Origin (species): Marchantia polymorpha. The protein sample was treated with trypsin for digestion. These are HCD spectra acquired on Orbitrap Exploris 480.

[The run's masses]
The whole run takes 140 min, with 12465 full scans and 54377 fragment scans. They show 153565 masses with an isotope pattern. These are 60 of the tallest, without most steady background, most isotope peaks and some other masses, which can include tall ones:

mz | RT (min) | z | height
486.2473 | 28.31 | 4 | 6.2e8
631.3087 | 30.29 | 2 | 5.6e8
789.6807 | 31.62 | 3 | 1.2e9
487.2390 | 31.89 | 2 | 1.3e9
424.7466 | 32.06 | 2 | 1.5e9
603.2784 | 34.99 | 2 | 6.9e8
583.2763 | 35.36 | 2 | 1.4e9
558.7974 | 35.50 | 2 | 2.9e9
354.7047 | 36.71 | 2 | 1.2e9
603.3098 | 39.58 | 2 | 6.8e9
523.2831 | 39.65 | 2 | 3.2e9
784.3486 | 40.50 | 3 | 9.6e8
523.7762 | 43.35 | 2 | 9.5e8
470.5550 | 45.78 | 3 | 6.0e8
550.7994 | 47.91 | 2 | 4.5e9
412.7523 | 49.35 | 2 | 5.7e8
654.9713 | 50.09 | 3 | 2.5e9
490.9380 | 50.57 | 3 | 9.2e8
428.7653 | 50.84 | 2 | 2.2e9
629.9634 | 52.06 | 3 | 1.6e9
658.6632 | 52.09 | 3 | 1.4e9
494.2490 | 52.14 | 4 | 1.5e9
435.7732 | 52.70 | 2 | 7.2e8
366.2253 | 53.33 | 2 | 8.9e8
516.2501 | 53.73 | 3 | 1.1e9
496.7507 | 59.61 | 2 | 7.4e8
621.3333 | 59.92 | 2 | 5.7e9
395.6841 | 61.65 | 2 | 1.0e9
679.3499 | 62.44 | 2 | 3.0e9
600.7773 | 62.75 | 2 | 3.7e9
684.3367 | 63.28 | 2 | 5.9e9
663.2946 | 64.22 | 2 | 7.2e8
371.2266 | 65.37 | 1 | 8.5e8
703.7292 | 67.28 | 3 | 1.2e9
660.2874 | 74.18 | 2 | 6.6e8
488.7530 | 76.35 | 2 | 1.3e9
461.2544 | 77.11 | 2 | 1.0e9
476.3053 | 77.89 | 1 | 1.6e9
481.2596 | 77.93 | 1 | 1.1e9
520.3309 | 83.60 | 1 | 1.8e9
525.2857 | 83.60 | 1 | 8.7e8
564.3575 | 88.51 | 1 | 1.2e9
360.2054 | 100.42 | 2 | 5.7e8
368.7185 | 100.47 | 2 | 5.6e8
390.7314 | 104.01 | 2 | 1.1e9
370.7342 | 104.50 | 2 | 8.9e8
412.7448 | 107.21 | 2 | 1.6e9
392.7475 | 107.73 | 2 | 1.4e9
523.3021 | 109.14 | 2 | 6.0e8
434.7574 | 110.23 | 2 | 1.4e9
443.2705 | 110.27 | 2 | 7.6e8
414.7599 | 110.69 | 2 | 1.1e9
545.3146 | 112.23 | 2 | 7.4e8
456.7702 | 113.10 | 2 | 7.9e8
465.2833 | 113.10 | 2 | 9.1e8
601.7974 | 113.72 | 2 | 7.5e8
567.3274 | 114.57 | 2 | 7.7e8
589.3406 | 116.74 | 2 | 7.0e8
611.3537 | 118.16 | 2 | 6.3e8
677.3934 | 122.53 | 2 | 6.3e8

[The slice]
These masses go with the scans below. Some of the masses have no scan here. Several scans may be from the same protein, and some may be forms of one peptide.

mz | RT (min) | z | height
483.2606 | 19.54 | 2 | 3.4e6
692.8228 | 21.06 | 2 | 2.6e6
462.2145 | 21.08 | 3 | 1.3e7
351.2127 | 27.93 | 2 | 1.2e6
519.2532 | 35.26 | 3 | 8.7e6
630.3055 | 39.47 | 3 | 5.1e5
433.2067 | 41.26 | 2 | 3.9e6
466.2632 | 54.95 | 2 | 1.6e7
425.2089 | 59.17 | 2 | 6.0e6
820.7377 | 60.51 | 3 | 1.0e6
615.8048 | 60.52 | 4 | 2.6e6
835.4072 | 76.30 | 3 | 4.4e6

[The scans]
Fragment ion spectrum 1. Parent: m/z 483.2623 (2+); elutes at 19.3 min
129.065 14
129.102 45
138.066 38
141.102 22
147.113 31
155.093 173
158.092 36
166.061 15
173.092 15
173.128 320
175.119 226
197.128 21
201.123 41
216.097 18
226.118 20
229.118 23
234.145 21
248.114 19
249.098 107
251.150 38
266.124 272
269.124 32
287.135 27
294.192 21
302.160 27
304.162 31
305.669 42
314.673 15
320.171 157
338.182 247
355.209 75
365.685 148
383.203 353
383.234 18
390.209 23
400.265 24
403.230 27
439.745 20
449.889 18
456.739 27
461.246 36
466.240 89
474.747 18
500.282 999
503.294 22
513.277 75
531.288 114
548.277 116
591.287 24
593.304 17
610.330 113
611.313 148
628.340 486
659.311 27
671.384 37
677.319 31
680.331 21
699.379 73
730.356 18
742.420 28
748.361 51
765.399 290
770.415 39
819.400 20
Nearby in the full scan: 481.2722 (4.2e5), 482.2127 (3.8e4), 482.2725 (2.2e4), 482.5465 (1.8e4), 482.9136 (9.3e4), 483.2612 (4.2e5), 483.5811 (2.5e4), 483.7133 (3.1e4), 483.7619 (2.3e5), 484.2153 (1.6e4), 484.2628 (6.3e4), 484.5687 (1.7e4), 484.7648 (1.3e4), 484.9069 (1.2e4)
Annotation: 175.119 y1; 304.162 y2; 403.230 y3; 500.282 y4; 628.340 y5; 314.673 y5^2; 765.399 y6; 383.203 y6^2; 439.745 y7^2; 201.123 b2; 338.182 b3; 466.240 b4; 158.092 y1-NH3; 287.135 y2-NH3; 610.330 y5-H2O; 611.313 y5-NH3; 305.669 y5-H2O^2; 320.171 b3-H2O; 173.128 a2; 474.747 precursor-NH3^2; 197.128 int(PV); 226.118 int(QP); 229.118 int(VE); 251.150 int(LH); 266.124 int(HQ)
Peptide call: SLHQPVER
ID confidence: 99%
Runners-up: none found

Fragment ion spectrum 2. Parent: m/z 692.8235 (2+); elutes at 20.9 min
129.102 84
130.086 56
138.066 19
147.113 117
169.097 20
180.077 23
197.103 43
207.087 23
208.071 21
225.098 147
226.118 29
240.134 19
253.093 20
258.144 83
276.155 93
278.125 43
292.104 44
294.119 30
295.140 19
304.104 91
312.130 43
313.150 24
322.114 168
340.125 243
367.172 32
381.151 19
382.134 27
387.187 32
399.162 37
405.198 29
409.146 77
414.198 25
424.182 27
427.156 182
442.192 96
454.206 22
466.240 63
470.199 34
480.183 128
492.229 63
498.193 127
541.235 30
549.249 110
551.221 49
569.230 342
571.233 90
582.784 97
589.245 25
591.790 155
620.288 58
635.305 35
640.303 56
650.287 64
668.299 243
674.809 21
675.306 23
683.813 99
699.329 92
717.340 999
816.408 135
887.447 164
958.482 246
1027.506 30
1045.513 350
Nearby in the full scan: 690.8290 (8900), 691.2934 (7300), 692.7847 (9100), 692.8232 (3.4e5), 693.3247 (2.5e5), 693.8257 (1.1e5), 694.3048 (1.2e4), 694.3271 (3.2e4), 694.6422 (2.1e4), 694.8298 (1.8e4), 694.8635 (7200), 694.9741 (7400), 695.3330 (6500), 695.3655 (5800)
Annotation: 147.113 y1; 276.155 y2; 405.198 y3; 492.229 y4; 549.249 y5; 620.288 y6; 717.340 y7; 816.408 y8; 887.447 y9; 958.482 y10; 1045.513 y11; 591.790 y12^2; 635.305 y13^2; 340.125 b3; 427.156 b4; 498.193 b5; 569.230 b6; 668.299 b7; 129.102 y1-H2O; 130.086 y1-NH3; 258.144 y2-H2O; 387.187 y3-H2O; 699.329 y7-H2O; 1027.506 y11-H2O; 582.784 y12-H2O^2; 322.114 b3-H2O; 409.146 b4-H2O; 480.183 b5-H2O; 551.221 b6-H2O; 650.287 b7-H2O; 312.130 a3; 399.162 a4; 470.199 a5; 541.235 a6; 640.303 a7; 683.813 precursor-H2O^2; 169.097 int(PA); 197.103 int(SH-CO); 207.087 int(SH-H2O); 225.098 int(SH); 226.118 int(PAG); 313.150 int(PAGS); 367.172 int(HSAA); 442.192 int(PAGSE); 571.233 int(PAGSEE)
Peptide call: DSHSAAVPAGSEEK
ID confidence: 90%
Runners-up: none found

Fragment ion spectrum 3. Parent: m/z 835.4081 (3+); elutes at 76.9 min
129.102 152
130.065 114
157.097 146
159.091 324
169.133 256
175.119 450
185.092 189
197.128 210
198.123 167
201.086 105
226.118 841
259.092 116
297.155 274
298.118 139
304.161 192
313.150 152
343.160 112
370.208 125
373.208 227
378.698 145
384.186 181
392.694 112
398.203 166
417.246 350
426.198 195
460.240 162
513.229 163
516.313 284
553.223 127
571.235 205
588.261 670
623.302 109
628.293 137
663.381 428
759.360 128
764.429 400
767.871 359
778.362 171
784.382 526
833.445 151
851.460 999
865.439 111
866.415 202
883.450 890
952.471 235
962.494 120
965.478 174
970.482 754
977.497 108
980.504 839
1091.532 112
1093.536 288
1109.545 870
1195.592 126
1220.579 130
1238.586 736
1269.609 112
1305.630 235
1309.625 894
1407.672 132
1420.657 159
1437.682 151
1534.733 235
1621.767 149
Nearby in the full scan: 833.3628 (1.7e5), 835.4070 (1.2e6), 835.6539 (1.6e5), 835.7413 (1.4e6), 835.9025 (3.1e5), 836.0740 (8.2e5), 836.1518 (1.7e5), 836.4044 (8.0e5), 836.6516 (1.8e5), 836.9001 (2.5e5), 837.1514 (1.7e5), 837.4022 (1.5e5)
Annotation: 175.119 y1; 304.161 y2; 417.246 y3; 516.313 y4; 663.381 y5; 764.429 y6; 851.460 y7; 980.504 y8; 1109.545 y9; 1238.586 y10; 1309.625 y11; 1437.682 y12; 1534.733 y13; 767.871 y13^2; 1621.767 y14; 588.261 b5; 343.160 b6^2; 784.382 b7; 392.694 b7^2; 883.450 b8; 970.482 b9; 1195.592 b11; 833.445 y7-H2O; 962.494 y8-H2O; 1091.532 y9-H2O; 1220.579 y10-H2O; 1420.657 y12-NH3; 759.360 y13-NH3^2; 571.235 b5-NH3; 865.439 b8-H2O; 866.415 b8-NH3; 952.471 b9-H2O; 157.097 int(SP-CO); 169.133 int(PV-CO); 185.092 int(SP); 197.128 int(PV); 198.123 int(QP-CO); 201.086 int(AE); 226.118 int(QP); 259.092 int(EE); 297.155 int(PQA); 313.150 int(SQP); 384.186 int(SPQA); 426.198 int(PQAE)
Peptide call: KEDSQPVVSPQAEEESTFVLER
ID confidence: 99%
Runners-up: none found

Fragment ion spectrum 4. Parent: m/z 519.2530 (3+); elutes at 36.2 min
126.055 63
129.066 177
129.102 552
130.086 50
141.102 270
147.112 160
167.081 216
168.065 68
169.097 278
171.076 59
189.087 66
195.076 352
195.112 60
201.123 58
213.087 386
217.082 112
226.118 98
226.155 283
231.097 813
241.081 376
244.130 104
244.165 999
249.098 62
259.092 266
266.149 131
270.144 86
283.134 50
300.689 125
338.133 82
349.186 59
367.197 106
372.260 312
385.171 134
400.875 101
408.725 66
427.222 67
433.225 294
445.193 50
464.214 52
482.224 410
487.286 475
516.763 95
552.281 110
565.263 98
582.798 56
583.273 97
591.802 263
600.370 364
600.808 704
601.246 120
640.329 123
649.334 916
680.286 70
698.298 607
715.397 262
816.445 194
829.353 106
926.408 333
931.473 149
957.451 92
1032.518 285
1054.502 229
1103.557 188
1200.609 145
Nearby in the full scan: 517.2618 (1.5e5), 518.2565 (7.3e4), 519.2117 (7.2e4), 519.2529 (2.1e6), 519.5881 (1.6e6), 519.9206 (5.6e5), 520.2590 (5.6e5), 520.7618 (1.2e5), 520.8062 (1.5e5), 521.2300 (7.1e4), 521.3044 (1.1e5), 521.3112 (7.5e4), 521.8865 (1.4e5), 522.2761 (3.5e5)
Annotation: 147.112 y1; 244.165 y2; 372.260 y3; 487.286 y4; 600.370 y5; 300.689 y5^2; 715.397 y6; 816.445 y7; 408.725 y7^2; 931.473 y8; 1032.518 y9; 516.763 y9^2; 1103.557 y10; 552.281 y10^2; 1200.609 y11; 600.808 y11^2; 400.875 y11^3; 649.334 y12^2; 433.225 y12^3; 259.092 b2; 129.102 y1-H2O; 130.086 y1-NH3; 226.155 y2-H2O; 591.802 y11-H2O^2; 640.329 y12-H2O^2; 241.081 b2-H2O; 338.133 b3-H2O; 231.097 a2; 141.102 int(PA-CO); 169.097 int(PA); 189.087 int(TD-CO); 195.112 int(PP); 217.082 int(TD); 244.130 int(DK); 266.149 int(PPA); 270.144 int(PAT); 367.197 int(PPAT); 385.171 int(PATD); 445.193 int(DTDL); 482.224 int(PPATD); 583.273 int(PPATDT); 601.246 int(PATDTD)
Peptide call: EEPPATDTDLDKPK
ID confidence: 99%
Runners-up: none found

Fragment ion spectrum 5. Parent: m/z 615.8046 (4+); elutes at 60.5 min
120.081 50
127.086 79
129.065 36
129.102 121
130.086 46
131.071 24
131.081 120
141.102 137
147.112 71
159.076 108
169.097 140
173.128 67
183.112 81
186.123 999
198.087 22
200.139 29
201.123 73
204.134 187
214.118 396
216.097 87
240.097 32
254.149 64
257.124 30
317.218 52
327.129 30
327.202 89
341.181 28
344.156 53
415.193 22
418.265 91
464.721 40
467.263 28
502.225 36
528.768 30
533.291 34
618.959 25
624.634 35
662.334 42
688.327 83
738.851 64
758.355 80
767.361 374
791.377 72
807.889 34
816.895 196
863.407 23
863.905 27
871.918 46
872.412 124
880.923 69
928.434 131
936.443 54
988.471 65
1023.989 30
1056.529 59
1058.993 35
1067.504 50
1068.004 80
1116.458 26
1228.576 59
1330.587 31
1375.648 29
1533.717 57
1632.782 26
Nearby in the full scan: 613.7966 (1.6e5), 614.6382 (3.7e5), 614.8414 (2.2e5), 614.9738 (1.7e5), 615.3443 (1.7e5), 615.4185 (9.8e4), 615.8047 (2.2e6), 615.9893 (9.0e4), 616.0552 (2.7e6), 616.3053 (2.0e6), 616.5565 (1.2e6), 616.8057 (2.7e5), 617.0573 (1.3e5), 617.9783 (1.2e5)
Annotation: 147.112 y1; 204.134 y2; 317.218 y3; 418.265 y4; 533.291 y5; 662.334 y6; 791.377 y7; 928.434 y8; 464.721 y8^2; 1056.529 y9; 528.768 y9^2; 1228.576 y11; 1375.648 y12; 688.327 y12^2; 738.851 y13^2; 1533.717 y14; 767.361 y14^2; 1632.782 y15; 816.895 y15^2; 880.923 y16^2; 988.471 y18^2; 1023.989 y19^2; 1067.504 y20^2; 214.118 b2; 327.202 b3; 129.102 y1-H2O; 130.086 y1-NH3; 201.123 y4-NH3^2; 758.355 y14-H2O^2; 807.889 y15-H2O^2; 871.918 y16-H2O^2; 872.412 y16-NH3^2; 936.443 y17-NH3^2; 1058.993 y20-NH3^2; 467.263 b5-H2O; 186.123 a2; 131.081 int(SA-CO); 159.076 int(SA); 198.087 int(SQ-H2O); 216.097 int(SQ); 257.124 int(QQ); 344.156 int(SQQ); 415.193 int(ASQQ); 120.081 Imm-F; 1068.004 y20^2 iso1
Peptide call: NVISASQQVGTFGDKHEEDTLGK
ID confidence: 99%
Runners-up: none found

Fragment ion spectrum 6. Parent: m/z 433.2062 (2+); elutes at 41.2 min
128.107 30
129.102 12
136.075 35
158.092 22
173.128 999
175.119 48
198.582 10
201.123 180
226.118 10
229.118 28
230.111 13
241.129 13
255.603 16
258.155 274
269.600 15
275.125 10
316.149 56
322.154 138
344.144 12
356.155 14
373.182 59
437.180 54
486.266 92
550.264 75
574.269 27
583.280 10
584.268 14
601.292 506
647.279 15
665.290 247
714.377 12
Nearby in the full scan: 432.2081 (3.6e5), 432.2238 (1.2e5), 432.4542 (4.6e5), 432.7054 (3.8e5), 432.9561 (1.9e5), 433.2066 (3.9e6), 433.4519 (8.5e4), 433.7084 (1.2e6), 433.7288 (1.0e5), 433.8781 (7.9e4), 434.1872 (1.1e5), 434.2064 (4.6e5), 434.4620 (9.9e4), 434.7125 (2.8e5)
Annotation: 175.119 y1; 322.154 y2; 437.180 y3; 550.264 y4; 665.290 y5; 201.123 b2; 316.149 b3; 158.092 y1-NH3; 258.155 y2-CH4SO; 373.182 y3-CH4SO; 486.266 y4-CH4SO; 601.292 y5-CH4SO; 647.279 y5-H2O; 714.377 y6-CH4SO; 173.128 a2; 229.118 int(LD); 344.144 int(DID)
Peptide call: SLDIDM[Oxidation]R
ID confidence: 99%
Runners-up: none found

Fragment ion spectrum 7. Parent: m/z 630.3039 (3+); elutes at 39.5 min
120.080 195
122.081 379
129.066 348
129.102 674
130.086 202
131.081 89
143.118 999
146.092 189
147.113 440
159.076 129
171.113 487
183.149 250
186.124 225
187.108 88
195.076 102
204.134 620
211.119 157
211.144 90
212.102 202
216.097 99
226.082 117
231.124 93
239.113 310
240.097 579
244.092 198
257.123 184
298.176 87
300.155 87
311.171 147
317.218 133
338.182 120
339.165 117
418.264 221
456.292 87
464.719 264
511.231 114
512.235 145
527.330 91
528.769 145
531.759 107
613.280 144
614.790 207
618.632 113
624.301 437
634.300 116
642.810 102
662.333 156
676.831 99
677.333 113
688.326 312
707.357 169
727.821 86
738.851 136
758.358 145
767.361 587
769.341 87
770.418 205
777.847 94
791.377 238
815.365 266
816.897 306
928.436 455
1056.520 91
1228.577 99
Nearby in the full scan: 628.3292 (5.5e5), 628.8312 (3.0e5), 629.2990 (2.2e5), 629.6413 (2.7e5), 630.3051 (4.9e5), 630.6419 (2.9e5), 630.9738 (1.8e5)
Compared with scan 5, the neutral mass is about 571.30 Da lighter. Recurring here: that scan's y8^2, y9, y9^2, y11, y12^2, y13^2, y14^2 and y15^2.
Annotation: 147.113 y1; 204.134 y2; 317.218 y3; 418.264 y4; 662.333 y6; 791.377 y7; 928.436 y8; 464.719 y8^2; 1056.520 y9; 528.769 y9^2; 1228.577 y11; 614.790 y11^2; 688.326 y12^2; 738.851 y13^2; 767.361 y14^2; 816.897 y15^2; 257.123 b2; 129.102 y1-H2O; 130.086 y1-NH3; 186.124 y2-H2O; 187.108 y2-NH3; 758.358 y14-H2O^2; 239.113 b2-H2O; 240.097 b2-NH3; 338.182 b3-H2O; 339.165 b3-NH3; 815.365 b8-H2O; 777.847 b14-H2O^2; 624.301 precursor-H2O^3; 131.081 int(GT-CO); 143.118 int(LG-CO); 159.076 int(GT); 171.113 int(LG); 120.080 Imm-F
Peptide call: QQVGTFGDKHEEDTLGK
ID confidence: 99%
Runners-up: none found

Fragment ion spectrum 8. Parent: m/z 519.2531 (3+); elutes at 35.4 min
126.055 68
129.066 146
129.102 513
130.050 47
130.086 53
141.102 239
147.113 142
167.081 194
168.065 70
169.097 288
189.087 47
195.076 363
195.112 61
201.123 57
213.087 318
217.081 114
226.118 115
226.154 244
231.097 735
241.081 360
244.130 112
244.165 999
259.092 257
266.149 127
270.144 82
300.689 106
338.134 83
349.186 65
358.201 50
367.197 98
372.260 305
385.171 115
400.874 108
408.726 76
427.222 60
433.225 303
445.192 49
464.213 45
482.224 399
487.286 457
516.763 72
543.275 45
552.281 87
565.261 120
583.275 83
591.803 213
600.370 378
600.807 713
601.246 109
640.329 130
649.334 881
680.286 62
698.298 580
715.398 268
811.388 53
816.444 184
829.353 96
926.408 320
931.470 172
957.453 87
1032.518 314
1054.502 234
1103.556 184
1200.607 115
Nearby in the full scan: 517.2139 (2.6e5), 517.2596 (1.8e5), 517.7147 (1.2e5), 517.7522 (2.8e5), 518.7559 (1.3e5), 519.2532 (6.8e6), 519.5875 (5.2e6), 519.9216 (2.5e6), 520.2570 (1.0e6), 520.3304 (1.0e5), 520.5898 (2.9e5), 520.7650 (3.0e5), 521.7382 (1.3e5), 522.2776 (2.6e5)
The same precursor as scan 4. The peaks in common include that scan's y9^2, y10, y10^2, y11, y11^2, y11^3, y12^2 and y12^3.
Annotation: 147.113 y1; 244.165 y2; 372.260 y3; 487.286 y4; 600.370 y5; 300.689 y5^2; 715.398 y6; 358.201 y6^2; 816.444 y7; 408.726 y7^2; 931.470 y8; 1032.518 y9; 516.763 y9^2; 1103.556 y10; 552.281 y10^2; 1200.607 y11; 600.807 y11^2; 400.874 y11^3; 649.334 y12^2; 433.225 y12^3; 259.092 b2; 129.102 y1-H2O; 130.086 y1-NH3; 226.154 y2-H2O; 543.275 y10-H2O^2; 591.803 y11-H2O^2; 640.329 y12-H2O^2; 241.081 b2-H2O; 338.134 b3-H2O; 231.097 a2; 141.102 int(PA-CO); 169.097 int(PA); 189.087 int(TD-CO); 195.112 int(PP); 217.081 int(TD); 244.130 int(DK); 266.149 int(PPA); 270.144 int(PAT); 367.197 int(PPAT); 385.171 int(PATD); 445.192 int(DTDL); 482.224 int(PPATD); 583.275 int(PPATDT); 601.246 int(PATDTD)
Peptide call: EEPPATDTDLDKPK
ID confidence: 99%
Runners-up: none found

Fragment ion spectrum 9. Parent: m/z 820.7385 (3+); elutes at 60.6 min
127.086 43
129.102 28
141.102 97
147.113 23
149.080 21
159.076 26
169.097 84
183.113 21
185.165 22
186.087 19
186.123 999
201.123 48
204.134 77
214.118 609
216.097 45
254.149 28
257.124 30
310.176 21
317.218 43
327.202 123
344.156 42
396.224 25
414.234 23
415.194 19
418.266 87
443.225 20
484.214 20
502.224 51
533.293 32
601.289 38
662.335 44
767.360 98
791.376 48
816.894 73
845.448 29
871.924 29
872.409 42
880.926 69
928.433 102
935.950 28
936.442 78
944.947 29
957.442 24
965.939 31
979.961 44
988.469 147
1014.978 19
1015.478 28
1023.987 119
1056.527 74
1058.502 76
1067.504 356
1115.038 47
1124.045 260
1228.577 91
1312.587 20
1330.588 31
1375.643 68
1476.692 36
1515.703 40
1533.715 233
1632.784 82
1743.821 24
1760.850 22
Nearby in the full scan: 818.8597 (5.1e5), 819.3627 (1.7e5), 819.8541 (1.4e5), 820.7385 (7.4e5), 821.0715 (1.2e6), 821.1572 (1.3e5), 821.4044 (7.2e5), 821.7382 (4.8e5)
The same neutral mass as scan 5, in a different charge state and at about the same time. The peaks in common include scan 5's y14, y14^2, y15, y15^2, y16^2, y18^2, y19^2 and y20^2.
Annotation: 147.113 y1; 204.134 y2; 317.218 y3; 418.266 y4; 533.293 y5; 662.335 y6; 791.376 y7; 928.433 y8; 1056.527 y9; 1228.577 y11; 1375.643 y12; 1476.692 y13; 1533.715 y14; 767.360 y14^2; 1632.784 y15; 816.894 y15^2; 1760.850 y16; 880.926 y16^2; 944.947 y17^2; 988.469 y18^2; 1023.987 y19^2; 1067.504 y20^2; 1124.045 y21^2; 214.118 b2; 327.202 b3; 414.234 b4; 129.102 y1-H2O; 201.123 y4-NH3^2; 1515.703 y14-H2O; 1743.821 y16-NH3; 871.924 y16-H2O^2; 872.409 y16-NH3^2; 935.950 y17-H2O^2; 936.442 y17-NH3^2; 979.961 y18-NH3^2; 1014.978 y19-H2O^2; 1015.478 y19-NH3^2; 1058.502 y20-H2O^2; 1115.038 y21-H2O^2; 310.176 b3-NH3; 396.224 b4-H2O; 186.123 a2; 159.076 int(SA); 216.097 int(SQ); 257.124 int(QQ); 344.156 int(SQQ); 415.194 int(ASQQ); 443.225 int(SQQV)
Peptide call: NVISASQQVGTFGDKHEEDTLGK
ID confidence: 99%
Runners-up: none found

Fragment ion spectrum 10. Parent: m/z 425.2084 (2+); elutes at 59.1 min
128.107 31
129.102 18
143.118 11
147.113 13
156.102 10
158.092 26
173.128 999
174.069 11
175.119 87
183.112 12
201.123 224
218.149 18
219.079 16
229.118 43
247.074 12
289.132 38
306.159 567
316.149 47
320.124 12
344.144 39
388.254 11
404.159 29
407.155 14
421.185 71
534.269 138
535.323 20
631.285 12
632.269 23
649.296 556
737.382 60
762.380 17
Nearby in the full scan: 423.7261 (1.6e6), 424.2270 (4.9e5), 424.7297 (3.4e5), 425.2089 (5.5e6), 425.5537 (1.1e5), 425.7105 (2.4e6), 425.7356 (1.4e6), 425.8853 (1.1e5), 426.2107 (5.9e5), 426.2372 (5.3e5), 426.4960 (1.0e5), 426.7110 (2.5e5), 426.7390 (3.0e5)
Against scan 6, this peptide measures about 16.00 Da lighter. Shared peaks include that scan's b2, b3 and y1. Shifted by that mass: scan 6's y2 to 306.159, y3 to 421.185, y4 to 534.269, y5 to 649.296.
Annotation: 175.119 y1; 306.159 y2; 421.185 y3; 534.269 y4; 649.296 y5; 762.380 y6; 201.123 b2; 316.149 b3; 158.092 y1-NH3; 289.132 y2-NH3; 404.159 y3-NH3; 631.285 y5-H2O; 632.269 y5-NH3; 183.112 b2-H2O; 173.128 a2; 219.079 int(DM-CO); 229.118 int(LD); 247.074 int(DM); 344.144 int(DID)
Peptide call: SLDIDMR
ID confidence: 99%
Runners-up: none found

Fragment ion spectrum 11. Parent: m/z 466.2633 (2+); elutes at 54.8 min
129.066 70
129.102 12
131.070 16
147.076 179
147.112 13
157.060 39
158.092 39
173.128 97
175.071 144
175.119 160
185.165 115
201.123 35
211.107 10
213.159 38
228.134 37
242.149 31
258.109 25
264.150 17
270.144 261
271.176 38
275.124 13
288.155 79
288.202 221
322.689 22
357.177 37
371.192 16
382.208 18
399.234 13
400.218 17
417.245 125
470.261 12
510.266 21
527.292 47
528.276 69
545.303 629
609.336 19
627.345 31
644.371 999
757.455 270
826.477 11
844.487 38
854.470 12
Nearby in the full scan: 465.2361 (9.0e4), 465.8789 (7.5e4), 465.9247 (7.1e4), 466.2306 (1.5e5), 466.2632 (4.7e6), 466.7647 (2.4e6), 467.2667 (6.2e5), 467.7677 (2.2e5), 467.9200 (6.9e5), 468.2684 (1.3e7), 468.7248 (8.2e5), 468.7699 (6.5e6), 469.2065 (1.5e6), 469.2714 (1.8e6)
Annotation: 175.119 y1; 288.202 y2; 417.245 y3; 545.303 y4; 644.371 y5; 322.689 y5^2; 757.455 y6; 844.487 y7; 175.071 b2; 288.155 b3; 158.092 y1-NH3; 271.176 y2-NH3; 399.234 y3-H2O; 400.218 y3-NH3; 527.292 y4-H2O; 528.276 y4-NH3; 264.150 y4-H2O^2; 627.345 y5-NH3; 826.477 y7-H2O; 157.060 b2-H2O; 270.144 b3-H2O; 147.076 a2; 173.128 int(SI-CO); 185.165 int(IV-CO); 201.123 int(SI); 213.159 int(IV); 228.134 int(VQ); 258.109 int(QE); 357.177 int(VQE); 371.192 int(QEL); 470.261 int(IVQE)
Peptide call: SSIVQELR
ID confidence: 99%
Runners-up: none found

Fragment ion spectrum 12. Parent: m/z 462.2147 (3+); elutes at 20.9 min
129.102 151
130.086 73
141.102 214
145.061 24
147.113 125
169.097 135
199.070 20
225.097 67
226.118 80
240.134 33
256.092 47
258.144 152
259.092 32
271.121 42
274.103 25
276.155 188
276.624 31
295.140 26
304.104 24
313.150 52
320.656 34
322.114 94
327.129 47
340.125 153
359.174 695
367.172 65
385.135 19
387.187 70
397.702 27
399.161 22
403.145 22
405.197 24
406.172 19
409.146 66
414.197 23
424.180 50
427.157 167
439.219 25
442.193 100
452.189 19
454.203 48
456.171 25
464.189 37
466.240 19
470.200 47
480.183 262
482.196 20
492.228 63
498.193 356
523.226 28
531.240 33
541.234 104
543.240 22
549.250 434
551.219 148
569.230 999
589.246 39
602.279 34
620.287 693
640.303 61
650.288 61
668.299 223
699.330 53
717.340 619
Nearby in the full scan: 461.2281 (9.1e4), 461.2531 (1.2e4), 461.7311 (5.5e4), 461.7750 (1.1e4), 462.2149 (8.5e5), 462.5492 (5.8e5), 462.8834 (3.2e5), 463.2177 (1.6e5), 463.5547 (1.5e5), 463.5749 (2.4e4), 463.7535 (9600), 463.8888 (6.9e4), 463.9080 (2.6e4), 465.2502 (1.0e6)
Same neutral mass as scan 2, at another charge and at about the same time. Shared peaks include that scan's b7, y1, y2, y3, y4, y5, y6 and y7.
Annotation: 147.113 y1; 276.155 y2; 405.197 y3; 492.228 y4; 549.250 y5; 620.287 y6; 717.340 y7; 359.174 y7^2; 340.125 b3; 427.157 b4; 498.193 b5; 569.230 b6; 668.299 b7; 129.102 y1-H2O; 130.086 y1-NH3; 258.144 y2-H2O; 387.187 y3-H2O; 531.240 y5-H2O; 602.279 y6-H2O; 699.330 y7-H2O; 322.114 b3-H2O; 409.146 b4-H2O; 480.183 b5-H2O; 551.219 b6-H2O; 650.288 b7-H2O; 399.161 a4; 470.200 a5; 541.234 a6; 640.303 a7; 141.102 int(PA-CO); 145.061 int(GS); 169.097 int(PA); 225.097 int(SH); 226.118 int(PAG); 256.092 int(GSE-H2O); 259.092 int(EE); 274.103 int(GSE); 313.150 int(PAGS); 367.172 int(HSAA); 403.145 int(GSEE); 442.193 int(PAGSE)
Peptide call: DSHSAAVPAGSEEK
ID confidence: 99%
Runners-up: none found

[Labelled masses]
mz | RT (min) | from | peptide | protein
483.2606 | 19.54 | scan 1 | SLHQPVER | Uncharacterized protein (A0A2R6WKH0)
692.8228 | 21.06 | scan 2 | DSHSAAVPAGSEEK | Uncharacterized protein (A0A2R6WKH0)
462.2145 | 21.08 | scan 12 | DSHSAAVPAGSEEK | Uncharacterized protein (A0A2R6WKH0)
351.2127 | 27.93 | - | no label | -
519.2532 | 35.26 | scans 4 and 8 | EEPPATDTDLDKPK | Uncharacterized protein (A0A2R6WKH0)
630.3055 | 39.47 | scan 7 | QQVGTFGDKHEEDTLGK | Uncharacterized protein (A0A2R6WKH0)
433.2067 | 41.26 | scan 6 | SLDIDM[Oxidation]R | Uncharacterized protein (A0A2R6WKH0)
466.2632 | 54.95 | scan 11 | SSIVQELR | Uncharacterized protein (A0A2R6WKH0)
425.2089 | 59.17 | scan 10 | SLDIDMR | Uncharacterized protein (A0A2R6WKH0)
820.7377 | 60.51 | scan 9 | NVISASQQVGTFGDKHEEDTLGK | Uncharacterized protein (A0A2R6WKH0)
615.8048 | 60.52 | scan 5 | NVISASQQVGTFGDKHEEDTLGK | Uncharacterized protein (A0A2R6WKH0)
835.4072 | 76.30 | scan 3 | KEDSQPVVSPQAEEESTFVLER | Uncharacterized protein (A0A2R6WKH0)

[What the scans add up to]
- Scans 1, 2, 3, 4, 5, 6, 7, 8, 9, 10, 11 and 12: 8 peptides of Uncharacterized protein (MARPO_0081s0068, A0A2R6WKH0). These scans cover residues 245-266, 270-276, 328-341, 367-389, 405-420 and 457-470 of its 9934 residues.